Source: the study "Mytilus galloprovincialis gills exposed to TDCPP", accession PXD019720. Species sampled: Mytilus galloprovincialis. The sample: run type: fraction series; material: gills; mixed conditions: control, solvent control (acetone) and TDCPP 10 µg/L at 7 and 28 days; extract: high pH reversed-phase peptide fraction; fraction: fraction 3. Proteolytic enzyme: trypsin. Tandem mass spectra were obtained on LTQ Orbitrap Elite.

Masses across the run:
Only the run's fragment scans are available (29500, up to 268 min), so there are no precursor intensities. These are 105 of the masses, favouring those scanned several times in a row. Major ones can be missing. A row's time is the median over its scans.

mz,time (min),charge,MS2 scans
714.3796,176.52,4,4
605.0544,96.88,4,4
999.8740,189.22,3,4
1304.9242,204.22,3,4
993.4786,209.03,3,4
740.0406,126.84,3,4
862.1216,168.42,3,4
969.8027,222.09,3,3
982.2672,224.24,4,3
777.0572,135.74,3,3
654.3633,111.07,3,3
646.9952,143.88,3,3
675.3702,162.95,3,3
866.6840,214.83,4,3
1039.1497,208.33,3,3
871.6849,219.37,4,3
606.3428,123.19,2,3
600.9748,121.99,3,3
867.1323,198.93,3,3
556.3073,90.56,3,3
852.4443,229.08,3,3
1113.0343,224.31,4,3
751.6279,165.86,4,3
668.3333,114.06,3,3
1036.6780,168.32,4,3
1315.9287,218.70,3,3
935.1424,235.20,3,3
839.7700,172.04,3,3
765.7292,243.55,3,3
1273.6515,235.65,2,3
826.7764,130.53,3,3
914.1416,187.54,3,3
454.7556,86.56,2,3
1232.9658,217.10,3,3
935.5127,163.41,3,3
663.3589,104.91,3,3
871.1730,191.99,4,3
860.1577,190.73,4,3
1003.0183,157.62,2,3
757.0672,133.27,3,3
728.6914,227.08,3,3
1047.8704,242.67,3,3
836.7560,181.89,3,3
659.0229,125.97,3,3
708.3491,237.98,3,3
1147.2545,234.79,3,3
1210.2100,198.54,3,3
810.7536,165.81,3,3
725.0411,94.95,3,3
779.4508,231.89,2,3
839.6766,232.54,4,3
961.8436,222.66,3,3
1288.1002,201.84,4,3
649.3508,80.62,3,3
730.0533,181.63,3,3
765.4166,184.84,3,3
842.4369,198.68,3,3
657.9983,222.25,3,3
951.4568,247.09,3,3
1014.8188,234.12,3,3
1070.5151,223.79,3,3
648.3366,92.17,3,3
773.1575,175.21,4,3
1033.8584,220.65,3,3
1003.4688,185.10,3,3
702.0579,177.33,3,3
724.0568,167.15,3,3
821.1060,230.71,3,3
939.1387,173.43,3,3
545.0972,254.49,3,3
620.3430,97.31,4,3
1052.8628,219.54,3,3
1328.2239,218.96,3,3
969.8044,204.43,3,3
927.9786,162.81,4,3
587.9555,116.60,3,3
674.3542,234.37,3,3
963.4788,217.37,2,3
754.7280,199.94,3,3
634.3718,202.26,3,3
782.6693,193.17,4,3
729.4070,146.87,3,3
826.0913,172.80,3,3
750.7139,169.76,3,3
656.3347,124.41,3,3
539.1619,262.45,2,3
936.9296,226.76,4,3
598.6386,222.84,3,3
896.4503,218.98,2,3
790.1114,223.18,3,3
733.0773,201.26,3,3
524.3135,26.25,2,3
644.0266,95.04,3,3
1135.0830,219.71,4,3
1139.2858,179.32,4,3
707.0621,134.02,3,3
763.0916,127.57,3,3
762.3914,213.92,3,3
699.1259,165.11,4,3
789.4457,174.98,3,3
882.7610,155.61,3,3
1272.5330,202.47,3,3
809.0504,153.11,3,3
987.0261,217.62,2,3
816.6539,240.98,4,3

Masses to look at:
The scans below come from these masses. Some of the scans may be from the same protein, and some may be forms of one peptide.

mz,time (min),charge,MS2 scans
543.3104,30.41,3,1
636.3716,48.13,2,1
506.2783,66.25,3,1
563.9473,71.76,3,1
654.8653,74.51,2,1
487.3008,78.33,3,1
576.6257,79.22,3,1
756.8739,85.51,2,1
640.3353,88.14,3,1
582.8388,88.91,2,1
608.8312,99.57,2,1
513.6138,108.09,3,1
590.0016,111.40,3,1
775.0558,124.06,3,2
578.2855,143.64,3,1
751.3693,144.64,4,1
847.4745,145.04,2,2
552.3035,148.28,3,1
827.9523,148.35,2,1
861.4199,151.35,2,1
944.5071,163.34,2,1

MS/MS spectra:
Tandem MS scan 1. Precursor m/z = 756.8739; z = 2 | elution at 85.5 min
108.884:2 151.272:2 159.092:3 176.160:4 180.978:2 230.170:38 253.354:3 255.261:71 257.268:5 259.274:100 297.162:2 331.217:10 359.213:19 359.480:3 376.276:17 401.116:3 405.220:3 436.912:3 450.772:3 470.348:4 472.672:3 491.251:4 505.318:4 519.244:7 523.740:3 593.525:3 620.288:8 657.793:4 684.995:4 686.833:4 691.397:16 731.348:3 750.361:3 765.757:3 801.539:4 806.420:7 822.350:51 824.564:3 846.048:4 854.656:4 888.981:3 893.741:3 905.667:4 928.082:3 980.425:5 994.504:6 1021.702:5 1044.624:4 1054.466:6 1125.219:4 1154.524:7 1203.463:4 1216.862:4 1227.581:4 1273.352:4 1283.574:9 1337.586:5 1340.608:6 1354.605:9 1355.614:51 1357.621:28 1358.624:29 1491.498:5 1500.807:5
Interpreted peaks: b5 at 822.350, tag ion at 230.170, b1 at 359.213, y1 at 376.276, y3 at 691.397, a1 at 331.217, b3 at 620.288, b2 at 519.244, y7 at 1154.524, y4 at 806.420, y6 at 994.504, y2 at 505.318, a2 at 491.251, Imm-W at 159.092
Best candidate: [+229.1629]-EC[+57.0215]TSDWEK[+229.1629] (99%)
Source protein: Short-chain collagen C4-like (MGAL_10B064882, A0A8B6DAM8)

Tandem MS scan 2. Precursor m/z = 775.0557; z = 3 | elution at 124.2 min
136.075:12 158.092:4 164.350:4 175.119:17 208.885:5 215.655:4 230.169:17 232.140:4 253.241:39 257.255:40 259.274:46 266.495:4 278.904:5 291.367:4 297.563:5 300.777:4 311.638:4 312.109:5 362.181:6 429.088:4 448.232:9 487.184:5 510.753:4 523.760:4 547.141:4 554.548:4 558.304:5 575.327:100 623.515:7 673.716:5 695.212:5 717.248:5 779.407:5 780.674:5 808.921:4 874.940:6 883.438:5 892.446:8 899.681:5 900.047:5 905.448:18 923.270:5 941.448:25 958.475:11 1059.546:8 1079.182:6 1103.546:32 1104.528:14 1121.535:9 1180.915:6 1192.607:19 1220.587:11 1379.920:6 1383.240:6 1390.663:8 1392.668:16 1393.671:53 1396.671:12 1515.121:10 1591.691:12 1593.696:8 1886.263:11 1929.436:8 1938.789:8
Interpreted peaks: y5 at 575.327, y10 at 1103.546, b6-NH3 at 941.448, a8 at 1192.607, y1 at 175.119, tag ion at 230.169, b7-NH3 at 1104.528, Imm-Y at 136.075, b6 at 958.475, b8 at 1220.587, b7 at 1121.535, y8 at 892.446, y3-NH3 at 362.181, y5-NH3 at 558.304, y1-NH3 at 158.092, y2 at 232.140
Best candidate: [+229.1629]-INDRDDYVPNTTDPVFGR (90%)
Source protein: C2 domain-containing protein (MGAL_10B067015, A0A8B6FZ76)

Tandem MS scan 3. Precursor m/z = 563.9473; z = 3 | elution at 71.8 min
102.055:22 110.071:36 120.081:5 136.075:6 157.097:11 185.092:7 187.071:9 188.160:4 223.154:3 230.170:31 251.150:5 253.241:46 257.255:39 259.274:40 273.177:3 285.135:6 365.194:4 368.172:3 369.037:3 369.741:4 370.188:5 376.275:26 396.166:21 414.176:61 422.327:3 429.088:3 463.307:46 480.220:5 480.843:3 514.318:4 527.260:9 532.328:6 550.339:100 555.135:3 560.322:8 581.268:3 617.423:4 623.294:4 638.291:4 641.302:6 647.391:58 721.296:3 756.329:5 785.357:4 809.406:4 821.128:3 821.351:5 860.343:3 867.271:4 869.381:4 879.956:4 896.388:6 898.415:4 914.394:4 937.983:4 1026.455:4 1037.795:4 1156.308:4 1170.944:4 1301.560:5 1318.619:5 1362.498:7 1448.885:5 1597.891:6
Interpreted peaks: y3 at 550.339, b3 at 414.176, y4 at 647.391, y2 at 463.307, Imm-H at 110.071, tag ion at 230.170, y1 at 376.275, a1 at 102.055, b3-H2O at 396.166, PS-CO internal at 157.097, b4 at 527.260, GE internal at 187.071, PS internal at 185.092, b5 at 641.302, y3-H2O at 532.328, b8-H2O at 896.388, FH internal at 285.135, b6 at 756.329, HLND internal at 480.220, HL internal at 251.150, Imm-F at 120.081, b5-H2O at 623.294, b8 at 914.394, HLN internal at 365.194, y2-H2O++ at 223.154
Best candidate: EFHLNDTGEPSSK[+229.1629] (99%)
Source protein: Template-activating factor I (MGAL_10B048940, A0A8B6HGW7)

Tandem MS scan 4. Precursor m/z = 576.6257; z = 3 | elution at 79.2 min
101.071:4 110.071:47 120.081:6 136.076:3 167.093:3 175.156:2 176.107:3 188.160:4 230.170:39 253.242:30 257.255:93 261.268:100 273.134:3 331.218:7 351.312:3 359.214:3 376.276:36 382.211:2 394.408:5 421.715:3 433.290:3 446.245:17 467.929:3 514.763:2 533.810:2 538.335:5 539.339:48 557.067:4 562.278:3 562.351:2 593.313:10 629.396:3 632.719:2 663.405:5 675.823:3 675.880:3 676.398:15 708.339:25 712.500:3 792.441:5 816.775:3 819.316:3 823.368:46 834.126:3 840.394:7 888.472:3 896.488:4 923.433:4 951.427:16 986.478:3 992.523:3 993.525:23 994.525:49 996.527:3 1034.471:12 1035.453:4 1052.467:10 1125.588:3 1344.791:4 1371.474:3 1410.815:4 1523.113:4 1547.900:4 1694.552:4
Interpreted peaks: y2 at 539.339, Imm-H at 110.071, b5 at 823.368, tag ion at 230.170, y1 at 376.276, b4 at 708.339, b2 at 446.245, b6 at 951.427, y3 at 676.398, b7-H2O at 1034.471, b7 at 1052.467, b3 at 593.313, b1 at 331.218, Imm-F at 120.081, Imm-Q at 101.071, b7-NH3 at 1035.453, a6 at 923.433, y5-NH3 at 888.472, Imm-Y at 136.076
Best candidate: [+229.1629]-TDFDDQTHYK[+229.1629] (99%)
Source protein: Uncharacterized protein (MGAL_10B077303, A0A8B6DMT7)

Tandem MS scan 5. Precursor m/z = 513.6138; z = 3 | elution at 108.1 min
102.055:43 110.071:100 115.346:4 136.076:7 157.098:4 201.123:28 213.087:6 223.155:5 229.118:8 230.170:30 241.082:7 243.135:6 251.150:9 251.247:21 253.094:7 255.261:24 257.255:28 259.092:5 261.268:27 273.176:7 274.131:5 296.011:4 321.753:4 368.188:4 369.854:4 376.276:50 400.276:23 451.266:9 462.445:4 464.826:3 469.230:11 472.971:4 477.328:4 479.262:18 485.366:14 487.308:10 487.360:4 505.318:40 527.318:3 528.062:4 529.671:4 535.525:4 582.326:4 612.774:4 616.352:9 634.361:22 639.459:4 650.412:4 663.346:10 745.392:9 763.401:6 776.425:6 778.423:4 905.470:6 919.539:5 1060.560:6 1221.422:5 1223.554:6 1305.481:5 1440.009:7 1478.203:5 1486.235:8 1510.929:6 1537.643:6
Interpreted peaks: Imm-H at 110.071, y1 at 376.276, Imm-E at 102.055, y2 at 505.318, tag ion at 230.170, a2 at 201.123, y3 at 634.361, b4 at 479.262, y2-H2O at 487.308, b6 at 663.346, y3-H2O at 616.352, LH internal at 251.150, a4 at 451.266, y4-H2O at 745.392, b2 at 229.118, EE-H2O internal at 241.082, b7 at 776.425, b8 at 905.470, LE internal at 243.135, y4 at 763.401, LH-CO internal at 223.155, EE internal at 259.092
Best candidate: DLLHPSLEEEK[+229.1629] (99%)
Source protein: 40S ribosomal protein S27 (MGAL_10B026929, A0A8B6CVW2)

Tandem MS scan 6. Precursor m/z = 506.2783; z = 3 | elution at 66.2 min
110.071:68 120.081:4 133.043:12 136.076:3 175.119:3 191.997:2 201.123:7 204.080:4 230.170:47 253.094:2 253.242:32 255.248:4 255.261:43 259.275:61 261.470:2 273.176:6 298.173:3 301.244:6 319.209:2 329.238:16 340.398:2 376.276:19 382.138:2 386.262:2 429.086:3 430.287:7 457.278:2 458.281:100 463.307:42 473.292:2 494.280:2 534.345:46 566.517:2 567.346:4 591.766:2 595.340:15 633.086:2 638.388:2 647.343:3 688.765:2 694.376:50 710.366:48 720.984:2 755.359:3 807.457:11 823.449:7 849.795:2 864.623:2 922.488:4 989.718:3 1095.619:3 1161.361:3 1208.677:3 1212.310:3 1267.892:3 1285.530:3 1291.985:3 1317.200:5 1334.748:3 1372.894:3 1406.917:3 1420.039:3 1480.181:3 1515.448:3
Interpreted peaks: b2 at 458.281, Imm-H at 110.071, y4 at 694.376, b4 at 710.366, tag ion at 230.170, y3 at 534.345, y2 at 463.307, y1 at 376.276, b1 at 329.238, b3 at 595.340, Imm-C(cam) at 133.043, y5 at 807.457, b5 at 823.449, a2 at 430.287, a1 at 301.244, y6 at 922.488, a3 at 567.346, b3++ at 298.173, HD internal at 253.094, EHD internal at 382.138
Best candidate: [+229.1629]-VEHDLC[+57.0215]ASK[+229.1629] (99%)
Source protein: Uncharacterized protein (MGAL_10B006037, A0A8B6E3I9)

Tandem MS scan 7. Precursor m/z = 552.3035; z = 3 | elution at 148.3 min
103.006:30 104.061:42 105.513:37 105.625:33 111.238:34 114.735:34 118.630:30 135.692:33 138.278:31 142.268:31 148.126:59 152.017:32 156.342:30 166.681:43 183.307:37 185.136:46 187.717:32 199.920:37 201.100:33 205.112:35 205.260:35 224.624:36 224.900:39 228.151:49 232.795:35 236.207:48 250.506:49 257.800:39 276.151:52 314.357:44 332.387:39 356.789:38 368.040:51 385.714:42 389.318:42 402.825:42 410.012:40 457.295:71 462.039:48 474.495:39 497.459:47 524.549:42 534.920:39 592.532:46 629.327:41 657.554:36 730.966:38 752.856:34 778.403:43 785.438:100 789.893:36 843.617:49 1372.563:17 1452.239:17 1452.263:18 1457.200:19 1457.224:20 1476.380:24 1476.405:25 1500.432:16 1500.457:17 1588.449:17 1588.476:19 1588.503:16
Interpreted peaks: b5 at 785.438, b2 at 457.295, y5 at 629.327
Best candidate: [+229.1629]-INVNDLQDEIPR (90%)
Source protein: Protocadherin Fat 4 (MGAL_10B063064, A0A8B6DLH2)

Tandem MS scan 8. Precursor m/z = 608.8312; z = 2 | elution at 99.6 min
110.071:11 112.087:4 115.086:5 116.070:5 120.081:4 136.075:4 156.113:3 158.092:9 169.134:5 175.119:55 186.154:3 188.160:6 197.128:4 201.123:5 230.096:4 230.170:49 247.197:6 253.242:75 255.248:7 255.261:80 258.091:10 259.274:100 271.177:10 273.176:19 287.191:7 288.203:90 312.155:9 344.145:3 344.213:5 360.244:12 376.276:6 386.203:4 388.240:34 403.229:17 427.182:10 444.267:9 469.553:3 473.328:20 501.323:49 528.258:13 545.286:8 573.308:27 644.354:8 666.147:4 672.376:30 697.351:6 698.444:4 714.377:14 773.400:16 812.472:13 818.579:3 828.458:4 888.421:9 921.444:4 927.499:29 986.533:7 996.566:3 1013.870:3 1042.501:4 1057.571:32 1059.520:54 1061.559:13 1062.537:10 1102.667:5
Interpreted peaks: y2 at 288.203, y1 at 175.119, tag ion at 230.170, b4 at 672.376, b3 at 573.308, y6 at 773.400, y4-NH3 at 528.258, y2-NH3 at 271.177, y1-NH3 at 158.092, y7 at 888.421, b2 at 444.267, y4 at 545.286, y5 at 644.354, Imm-R-NH3 at 112.087, DEV internal at 344.145
Best candidate: [+229.1629]-VDEVPC[+57.0215]IR (99%)
Source protein: Ran-binding protein 3 (MGAL_10B011281, A0A8B6GXA0)
Likely co-fragmented peptide: [+229.1629]-GTIPVDDLR (2+, m/z 607.85): b2 at 388.240, y3 at 403.229, b3 at 501.323, y6 at 714.377, b6 at 812.472, b7 at 927.499

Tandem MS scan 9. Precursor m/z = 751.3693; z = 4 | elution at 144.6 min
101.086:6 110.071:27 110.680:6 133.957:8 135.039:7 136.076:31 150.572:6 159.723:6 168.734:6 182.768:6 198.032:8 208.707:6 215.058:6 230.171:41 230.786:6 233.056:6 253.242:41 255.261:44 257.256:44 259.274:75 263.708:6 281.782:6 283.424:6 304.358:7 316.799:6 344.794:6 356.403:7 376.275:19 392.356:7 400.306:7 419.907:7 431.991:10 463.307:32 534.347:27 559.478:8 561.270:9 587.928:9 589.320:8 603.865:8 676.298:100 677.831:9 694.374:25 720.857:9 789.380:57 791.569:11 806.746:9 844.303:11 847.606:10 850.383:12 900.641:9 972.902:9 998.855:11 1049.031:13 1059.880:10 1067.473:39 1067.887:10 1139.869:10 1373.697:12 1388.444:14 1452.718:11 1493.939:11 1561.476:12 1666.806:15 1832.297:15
Relative to scan 6, the neutral mass is about 1485.64 Da heavier. Recurring here: that scan's y1, y2, y3 and y4.
Interpreted peaks: b4 at 676.298, b5 at 789.380, tag ion at 230.171, b7 at 1067.473, y2 at 463.307, Imm-Y at 136.076, y3 at 534.347, Imm-H at 110.071, y4 at 694.374, y1 at 376.275, b3 at 561.270
Best candidate: [+229.1629]-ESDDIYDMC[+57.0215]K[+229.1629]VEHDLC[+57.0215]ASK[+229.1629] (90%)
Source protein: Uncharacterized protein (MGAL_10B006037, A0A8B6E3I9)

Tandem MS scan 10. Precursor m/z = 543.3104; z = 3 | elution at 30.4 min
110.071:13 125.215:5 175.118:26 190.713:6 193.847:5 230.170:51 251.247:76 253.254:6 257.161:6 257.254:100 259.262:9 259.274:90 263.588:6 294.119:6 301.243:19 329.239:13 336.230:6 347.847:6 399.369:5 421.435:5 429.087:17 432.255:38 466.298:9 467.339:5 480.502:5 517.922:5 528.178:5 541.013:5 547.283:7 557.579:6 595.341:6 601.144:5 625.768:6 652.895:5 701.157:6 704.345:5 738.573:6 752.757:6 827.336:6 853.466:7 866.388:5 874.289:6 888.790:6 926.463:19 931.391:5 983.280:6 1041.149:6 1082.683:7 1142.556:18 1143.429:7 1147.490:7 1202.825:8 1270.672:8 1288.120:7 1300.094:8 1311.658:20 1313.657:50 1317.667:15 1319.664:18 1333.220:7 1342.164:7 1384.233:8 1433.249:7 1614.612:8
Interpreted peaks: tag ion at 230.170, y4 at 432.255, y1 at 175.118, a1 at 301.243, Imm-H at 110.071, b1 at 329.239, b2 at 466.298, y5 at 547.283, b3 at 595.341, y2-NH3 at 257.161
Best candidate: [+229.1629]-VHEK[+229.1629]EDGTVR (99%)
Source protein: Signal peptidase complex catalytic subunit SEC11 (MGAL_10B032605, A0A8B6BZM8)

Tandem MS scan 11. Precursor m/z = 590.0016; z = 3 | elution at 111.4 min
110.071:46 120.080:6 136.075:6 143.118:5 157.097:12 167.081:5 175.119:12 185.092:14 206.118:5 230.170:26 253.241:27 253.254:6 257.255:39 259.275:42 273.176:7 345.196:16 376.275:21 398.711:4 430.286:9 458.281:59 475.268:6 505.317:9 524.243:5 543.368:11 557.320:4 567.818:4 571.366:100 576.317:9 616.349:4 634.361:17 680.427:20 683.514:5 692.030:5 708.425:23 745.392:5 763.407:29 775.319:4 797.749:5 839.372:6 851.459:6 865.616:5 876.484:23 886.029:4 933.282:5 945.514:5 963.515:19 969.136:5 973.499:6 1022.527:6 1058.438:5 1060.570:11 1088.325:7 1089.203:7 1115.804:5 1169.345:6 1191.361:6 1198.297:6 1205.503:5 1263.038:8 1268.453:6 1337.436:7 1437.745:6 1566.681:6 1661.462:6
Against scan 5, the neutral mass is about 229.16 Da heavier. Recurring here: that scan's y1, y2, y3 and y4. Moved by the same mass: scan 5's b2 to 458.281, b4 to 708.425.
Interpreted peaks: b3 at 571.366, b2 at 458.281, Imm-H at 110.071, y4 at 763.407, tag ion at 230.170, b4 at 708.425, y5 at 876.484, y1 at 376.275, a4 at 680.427, y6 at 963.515, y3 at 634.361, b1 at 345.196, PS internal at 185.092, PS-CO internal at 157.097, y7 at 1060.570, a3 at 543.368, a2 at 430.286, y2 at 505.317, y6-H2O at 945.514, y4-H2O at 745.392, PS-H2O internal at 167.081, b8++ at 567.818, y3-H2O at 616.349
Best candidate: [+229.1629]-DLLHPSLEEEK[+229.1629] (99%)
Source protein: 40S ribosomal protein S27 (MGAL_10B026929, A0A8B6CVW2)
Likely co-fragmented peptide: [+229.1629]-GSTTPQQWEDFSR (3+, m/z 589.96): y1 at 175.119, b3 at 475.268, y4 at 524.243, b4 at 576.317, y6 at 839.372

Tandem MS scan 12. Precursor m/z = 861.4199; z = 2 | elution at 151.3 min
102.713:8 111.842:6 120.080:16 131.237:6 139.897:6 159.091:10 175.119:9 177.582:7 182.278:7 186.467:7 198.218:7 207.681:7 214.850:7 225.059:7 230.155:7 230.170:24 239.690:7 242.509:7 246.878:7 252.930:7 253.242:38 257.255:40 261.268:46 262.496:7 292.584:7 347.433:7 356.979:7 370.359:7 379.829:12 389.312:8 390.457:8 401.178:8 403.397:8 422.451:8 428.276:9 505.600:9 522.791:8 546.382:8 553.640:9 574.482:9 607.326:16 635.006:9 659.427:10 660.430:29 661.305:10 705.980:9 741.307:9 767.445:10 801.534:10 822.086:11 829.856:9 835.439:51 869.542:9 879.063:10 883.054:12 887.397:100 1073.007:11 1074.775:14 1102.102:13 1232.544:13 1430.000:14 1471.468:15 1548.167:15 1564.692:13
Interpreted peaks: y7 at 887.397, b5 at 835.439, tag ion at 230.170, Imm-F at 120.080, b3 at 607.326, Imm-W at 159.091, y5 at 661.305, y1 at 175.119, y3-NH3 at 401.178
Best candidate: [+229.1629]-FTELDPEGWNER (90%)
Source protein: Thiopurine S-methyltransferase (MGAL_10B075881, A0A8B6CN39)

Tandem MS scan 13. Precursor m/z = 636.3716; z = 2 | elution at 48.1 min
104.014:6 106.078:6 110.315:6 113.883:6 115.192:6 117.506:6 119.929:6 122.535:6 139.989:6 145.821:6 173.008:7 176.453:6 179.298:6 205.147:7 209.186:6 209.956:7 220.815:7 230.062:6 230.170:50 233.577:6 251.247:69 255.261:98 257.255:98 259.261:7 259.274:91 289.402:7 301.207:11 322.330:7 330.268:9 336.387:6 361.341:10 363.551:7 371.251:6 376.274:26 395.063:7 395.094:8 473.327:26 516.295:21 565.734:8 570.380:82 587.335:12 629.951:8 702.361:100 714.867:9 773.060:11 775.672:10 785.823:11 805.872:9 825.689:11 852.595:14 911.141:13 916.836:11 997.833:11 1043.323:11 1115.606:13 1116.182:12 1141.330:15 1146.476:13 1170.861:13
Interpreted peaks: b6 at 702.361, y3 at 570.380, tag ion at 230.170, y2 at 473.327, y1 at 376.274, b4 at 516.295, b5 at 587.335, b1 at 301.207
Best candidate: [+229.1629]-ASGAADPPK[+229.1629] (99%)
Source protein: Pre-mRNA 3'-end-processing factor FIP1 (MGAL_10B076535, A0A8B6BW02)

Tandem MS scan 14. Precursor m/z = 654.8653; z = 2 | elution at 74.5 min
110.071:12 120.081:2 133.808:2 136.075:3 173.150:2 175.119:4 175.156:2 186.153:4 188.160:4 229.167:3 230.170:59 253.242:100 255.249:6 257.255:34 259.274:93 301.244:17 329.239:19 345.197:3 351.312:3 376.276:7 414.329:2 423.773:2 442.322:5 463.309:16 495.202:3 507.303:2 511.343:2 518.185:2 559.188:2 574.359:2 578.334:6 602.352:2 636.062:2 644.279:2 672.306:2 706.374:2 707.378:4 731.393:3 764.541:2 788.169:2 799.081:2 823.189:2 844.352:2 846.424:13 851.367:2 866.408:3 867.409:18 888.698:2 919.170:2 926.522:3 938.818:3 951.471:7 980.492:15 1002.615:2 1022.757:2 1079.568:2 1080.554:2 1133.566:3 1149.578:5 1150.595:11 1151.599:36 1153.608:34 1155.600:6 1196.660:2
Interpreted peaks: tag ion at 230.170, b1 at 329.239, y5 at 867.409, a1 at 301.244, y2 at 463.309, y6 at 980.492, b5 at 846.424, y1 at 376.276, y3 at 578.334, b2 at 442.322, y4 at 707.378, b4 at 731.393, b3 at 602.352, a3 at 574.359, a2 at 414.329
Best candidate: [+229.1629]-VIC[+57.0215]EDSK[+229.1629] (99%)
Source protein: Zonadhesin (MGAL_10B036615, A0A8B6D481)

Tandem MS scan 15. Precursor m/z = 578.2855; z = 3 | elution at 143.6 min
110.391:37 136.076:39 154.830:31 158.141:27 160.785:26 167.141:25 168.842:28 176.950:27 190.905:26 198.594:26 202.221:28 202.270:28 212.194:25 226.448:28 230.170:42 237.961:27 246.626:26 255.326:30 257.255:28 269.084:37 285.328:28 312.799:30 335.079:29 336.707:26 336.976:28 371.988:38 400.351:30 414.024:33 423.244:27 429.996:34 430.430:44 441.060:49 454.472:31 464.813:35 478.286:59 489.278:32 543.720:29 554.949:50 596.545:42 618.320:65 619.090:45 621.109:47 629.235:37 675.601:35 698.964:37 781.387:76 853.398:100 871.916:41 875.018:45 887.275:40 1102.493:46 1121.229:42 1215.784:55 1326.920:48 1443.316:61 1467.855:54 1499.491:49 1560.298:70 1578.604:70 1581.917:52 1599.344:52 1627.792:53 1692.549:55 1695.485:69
Interpreted peaks: b5 at 853.398, y6 at 781.387, y5 at 618.320, b2 at 478.286, tag ion at 230.170, Imm-Y at 136.076, y4 at 489.278
Best candidate: [+229.1629]-TFMEDVYEVQSR (90%)
Source protein: C2 domain-containing protein (MGAL_10B067015, A0A8B6FZ76)

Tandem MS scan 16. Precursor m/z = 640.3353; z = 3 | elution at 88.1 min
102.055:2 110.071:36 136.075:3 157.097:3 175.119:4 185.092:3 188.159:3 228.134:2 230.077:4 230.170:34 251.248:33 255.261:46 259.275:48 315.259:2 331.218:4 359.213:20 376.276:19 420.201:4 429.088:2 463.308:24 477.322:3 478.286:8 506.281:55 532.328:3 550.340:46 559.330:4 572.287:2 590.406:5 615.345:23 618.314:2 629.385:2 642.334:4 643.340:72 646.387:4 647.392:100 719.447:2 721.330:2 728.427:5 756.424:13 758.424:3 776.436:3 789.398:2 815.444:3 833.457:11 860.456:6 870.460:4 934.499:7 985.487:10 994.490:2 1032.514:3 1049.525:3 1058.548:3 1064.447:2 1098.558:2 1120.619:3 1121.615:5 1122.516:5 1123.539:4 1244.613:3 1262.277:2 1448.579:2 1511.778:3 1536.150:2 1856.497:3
Against scan 3, the neutral mass is about 229.16 Da heavier. Recurring here: that scan's y1, y2, y3 and y4. Moved by the same mass: that scan's b3 to 643.340, b4 to 756.424, b5 to 870.460, b6 to 985.487.
Interpreted peaks: y4 at 647.392, b3 at 643.340, b2 at 506.281, y3 at 550.340, Imm-H at 110.071, tag ion at 230.170, y2 at 463.308, a3 at 615.345, b1 at 359.213, y1 at 376.276, b4 at 756.424, y6 at 833.457, b6 at 985.487, a2 at 478.286, y7 at 934.499, a4 at 728.427, ND internal at 230.077, a1 at 331.218, b5 at 870.460, PS-CO internal at 157.097, y8 at 1049.525, y5 at 776.436, y6-H2O at 815.444, y5-H2O at 758.424, y3-H2O at 532.328, PS internal at 185.092, y8-NH3 at 1032.514, y4-H2O at 629.385, Imm-E at 102.055, b8++ at 572.287, LN internal at 228.134
Best candidate: [+229.1629]-EFHLNDTGEPSSK[+229.1629] (99%)
Source protein: Template-activating factor I (MGAL_10B048940, A0A8B6HGW7)

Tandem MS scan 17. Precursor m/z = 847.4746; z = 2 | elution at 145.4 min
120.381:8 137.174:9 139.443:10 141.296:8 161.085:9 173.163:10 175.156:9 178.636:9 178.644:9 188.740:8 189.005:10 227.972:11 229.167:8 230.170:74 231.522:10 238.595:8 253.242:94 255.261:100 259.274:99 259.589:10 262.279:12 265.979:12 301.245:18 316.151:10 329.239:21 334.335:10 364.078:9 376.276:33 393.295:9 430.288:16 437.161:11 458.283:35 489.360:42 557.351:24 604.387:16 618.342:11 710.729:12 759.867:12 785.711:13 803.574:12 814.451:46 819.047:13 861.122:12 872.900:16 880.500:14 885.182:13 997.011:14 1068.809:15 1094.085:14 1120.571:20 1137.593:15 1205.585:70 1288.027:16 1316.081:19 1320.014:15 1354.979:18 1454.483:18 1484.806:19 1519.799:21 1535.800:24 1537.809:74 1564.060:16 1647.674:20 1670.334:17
Interpreted peaks: tag ion at 230.170, b8 at 1205.585, b5 at 814.451, y2 at 489.360, b2 at 458.283, y1 at 376.276, b3 at 557.351, b1 at 329.239, y7-NH3 at 1120.571, a1 at 301.245, y3 at 604.387, a2 at 430.288, y7 at 1137.593, y5 at 880.500
Best candidate: [+229.1629]-VEVQEFEDIK[+229.1629] (99%)
Source protein: Template-activating factor I (MGAL_10B048940, A0A8B6HGW7)

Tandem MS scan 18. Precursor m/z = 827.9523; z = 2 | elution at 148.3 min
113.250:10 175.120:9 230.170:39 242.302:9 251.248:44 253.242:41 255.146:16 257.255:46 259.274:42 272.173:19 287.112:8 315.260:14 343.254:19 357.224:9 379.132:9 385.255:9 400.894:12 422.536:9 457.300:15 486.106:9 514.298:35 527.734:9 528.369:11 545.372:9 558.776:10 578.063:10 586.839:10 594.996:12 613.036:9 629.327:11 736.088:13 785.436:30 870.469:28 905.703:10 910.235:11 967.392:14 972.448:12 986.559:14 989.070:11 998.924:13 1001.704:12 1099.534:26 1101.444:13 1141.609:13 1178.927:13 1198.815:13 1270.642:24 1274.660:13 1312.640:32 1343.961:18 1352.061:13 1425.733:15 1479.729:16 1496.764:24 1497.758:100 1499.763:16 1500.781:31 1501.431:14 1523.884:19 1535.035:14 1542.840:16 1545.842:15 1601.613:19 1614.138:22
Same neutral mass as scan 7, in a different charge state and at about the same time. Shared peaks include that scan's b2, b5 and y5.
Interpreted peaks: tag ion at 230.170, y4 at 514.298, y11 at 1312.640, b5 at 785.436, y7 at 870.469, y9 at 1099.534, b9 at 1270.642, y2 at 272.173, b1 at 343.254, y2-NH3 at 255.146, b2 at 457.300, a1 at 315.260, b8 at 1141.609, y5 at 629.327, a3 at 528.369, y1 at 175.120, y3 at 385.255
Best candidate: [+229.1629]-INVNDLQDEIPR (99%)
Source protein: Protocadherin Fat 4 (MGAL_10B063064, A0A8B6DLH2)

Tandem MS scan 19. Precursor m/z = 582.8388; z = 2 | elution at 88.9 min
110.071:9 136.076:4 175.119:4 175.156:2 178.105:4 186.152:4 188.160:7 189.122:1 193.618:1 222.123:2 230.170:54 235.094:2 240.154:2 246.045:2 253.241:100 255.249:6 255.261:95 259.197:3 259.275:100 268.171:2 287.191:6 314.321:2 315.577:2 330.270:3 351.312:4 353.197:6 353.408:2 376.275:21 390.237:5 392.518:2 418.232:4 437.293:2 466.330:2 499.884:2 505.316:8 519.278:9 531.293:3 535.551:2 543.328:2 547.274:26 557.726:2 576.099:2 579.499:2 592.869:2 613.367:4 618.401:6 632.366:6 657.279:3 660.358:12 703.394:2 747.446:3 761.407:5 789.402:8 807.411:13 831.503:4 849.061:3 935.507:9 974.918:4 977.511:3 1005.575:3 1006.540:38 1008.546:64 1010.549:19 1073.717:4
Interpreted peaks: nothing assigned
Best candidate: none found

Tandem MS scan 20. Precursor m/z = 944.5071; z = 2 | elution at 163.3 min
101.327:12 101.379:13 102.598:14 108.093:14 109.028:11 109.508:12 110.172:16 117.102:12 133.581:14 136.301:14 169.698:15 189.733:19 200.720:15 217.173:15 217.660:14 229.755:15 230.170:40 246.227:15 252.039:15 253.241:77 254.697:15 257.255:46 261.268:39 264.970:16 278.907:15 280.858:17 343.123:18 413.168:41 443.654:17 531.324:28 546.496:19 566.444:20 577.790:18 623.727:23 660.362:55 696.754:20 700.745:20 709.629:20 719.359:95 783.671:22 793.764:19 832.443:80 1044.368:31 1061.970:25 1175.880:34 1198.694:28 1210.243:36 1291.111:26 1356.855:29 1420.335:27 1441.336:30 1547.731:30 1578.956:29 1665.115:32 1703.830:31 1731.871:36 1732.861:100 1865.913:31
Interpreted peaks: b4 at 719.359, b5 at 832.443, y6 at 660.362, tag ion at 230.170, y5 at 531.324
Best candidate: [+229.1629]-TC[+57.0215]IDLLPADEVSLGR (70%) / [+229.1629]-TC[+57.0215]LDLLPADEVSLGR (20%)
Leucine and isoleucine cannot be told apart here.
Source protein: Uncharacterized protein (MGAL_10B012551, A0A8B6H523)

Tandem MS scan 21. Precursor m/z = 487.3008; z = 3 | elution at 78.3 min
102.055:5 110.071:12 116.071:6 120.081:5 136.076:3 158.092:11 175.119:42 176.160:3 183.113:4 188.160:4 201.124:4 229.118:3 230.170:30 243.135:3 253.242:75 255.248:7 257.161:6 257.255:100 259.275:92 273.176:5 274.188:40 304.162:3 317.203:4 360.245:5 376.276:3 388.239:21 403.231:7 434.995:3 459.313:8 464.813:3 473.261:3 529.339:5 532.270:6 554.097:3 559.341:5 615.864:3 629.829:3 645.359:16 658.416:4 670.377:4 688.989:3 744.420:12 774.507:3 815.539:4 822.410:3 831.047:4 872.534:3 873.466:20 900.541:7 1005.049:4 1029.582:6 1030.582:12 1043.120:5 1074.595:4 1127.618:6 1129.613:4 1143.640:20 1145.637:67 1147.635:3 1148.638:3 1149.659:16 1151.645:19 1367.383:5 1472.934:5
Interpreted peaks: y1 at 175.119, y2 at 274.188, tag ion at 230.170, y7 at 873.466, y5 at 645.359, y6 at 744.420, y1-NH3 at 158.092, y3 at 403.231, y2-NH3 at 257.161, y4 at 532.270, Imm-E at 102.055, b5++ at 529.339, b3 at 815.539, b4++ at 464.813
Best candidate: [+229.1629]-K[+229.1629]EVIEEVR (99%)
Source protein: Uncharacterized protein (MGAL_10B092265B, A0A8B6EPN5)

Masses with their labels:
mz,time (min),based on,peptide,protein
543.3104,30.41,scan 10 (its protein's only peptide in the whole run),[+229.1629]-VHEK[+229.1629]EDGTVR,Signal peptidase complex catalytic subunit SEC11 (A0A8B6BZM8) (rests on one peptide)
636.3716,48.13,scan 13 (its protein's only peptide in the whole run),[+229.1629]-ASGAADPPK[+229.1629],Pre-mRNA 3'-end-processing factor FIP1 (A0A8B6BW02) (rests on one peptide)
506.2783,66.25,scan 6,[+229.1629]-VEHDLC[+57.0215]ASK[+229.1629],Uncharacterized protein (A0A8B6E3I9)
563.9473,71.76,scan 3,EFHLNDTGEPSSK[+229.1629],Template-activating factor I (A0A8B6HGW7)
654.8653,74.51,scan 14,[+229.1629]-VIC[+57.0215]EDSK[+229.1629],Zonadhesin (A0A8B6D481)
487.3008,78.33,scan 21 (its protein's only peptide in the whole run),[+229.1629]-K[+229.1629]EVIEEVR,Uncharacterized protein (A0A8B6EPN5) (rests on one peptide)
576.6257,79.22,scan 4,[+229.1629]-TDFDDQTHYK[+229.1629],Uncharacterized protein (A0A8B6DMT7)
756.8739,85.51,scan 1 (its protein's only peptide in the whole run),[+229.1629]-EC[+57.0215]TSDWEK[+229.1629],Short-chain collagen C4-like (A0A8B6DAM8) (rests on one peptide)
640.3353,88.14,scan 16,[+229.1629]-EFHLNDTGEPSSK[+229.1629],Template-activating factor I (A0A8B6HGW7)
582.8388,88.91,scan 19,unknown,-
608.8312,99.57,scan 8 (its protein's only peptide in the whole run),[+229.1629]-VDEVPC[+57.0215]IR,Ran-binding protein 3 (A0A8B6GXA0) (rests on one peptide)
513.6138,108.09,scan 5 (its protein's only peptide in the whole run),DLLHPSLEEEK[+229.1629],40S ribosomal protein S27 (A0A8B6CVW2) (rests on one peptide)
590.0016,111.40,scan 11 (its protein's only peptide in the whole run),[+229.1629]-DLLHPSLEEEK[+229.1629],40S ribosomal protein S27 (A0A8B6CVW2) (rests on one peptide)
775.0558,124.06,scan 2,[+229.1629]-INDRDDYVPNTTDPVFGR,C2 domain-containing protein (A0A8B6FZ76)
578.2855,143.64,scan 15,[+229.1629]-TFMEDVYEVQSR,C2 domain-containing protein (A0A8B6FZ76)
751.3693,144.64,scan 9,[+229.1629]-ESDDIYDMC[+57.0215]K[+229.1629]VEHDLC[+57.0215]ASK[+229.1629],Uncharacterized protein (A0A8B6E3I9)
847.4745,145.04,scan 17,[+229.1629]-VEVQEFEDIK[+229.1629],Template-activating factor I (A0A8B6HGW7)
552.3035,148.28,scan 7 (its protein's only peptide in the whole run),[+229.1629]-INVNDLQDEIPR,Protocadherin Fat 4 (A0A8B6DLH2) (rests on one peptide)
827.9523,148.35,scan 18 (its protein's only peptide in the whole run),[+229.1629]-INVNDLQDEIPR,Protocadherin Fat 4 (A0A8B6DLH2) (rests on one peptide)
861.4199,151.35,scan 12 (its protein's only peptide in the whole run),[+229.1629]-FTELDPEGWNER,Thiopurine S-methyltransferase (A0A8B6CN39) (rests on one peptide)
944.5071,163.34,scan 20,[+229.1629]-TC[+57.0215]IDLLPADEVSLGR (I or L uncertain),Uncharacterized protein (A0A8B6H523)

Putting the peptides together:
- Scans 2 and 15: 2 peptides of C2 domain-containing protein (MGAL_10B067015, A0A8B6FZ76). These scans cover residues 334-345 and 970-987 of its 1446 residues.
- Scans 3, 16 and 17: 2 peptides of Template-activating factor I (MGAL_10B048940, A0A8B6HGW7). These scans cover residues 132-141 and 164-176 of its 292 residues.
- Scans 6 and 9: 2 peptides of Uncharacterized protein (MGAL_10B006037, A0A8B6E3I9). These scans cover residues 101-119 of its 130 residues.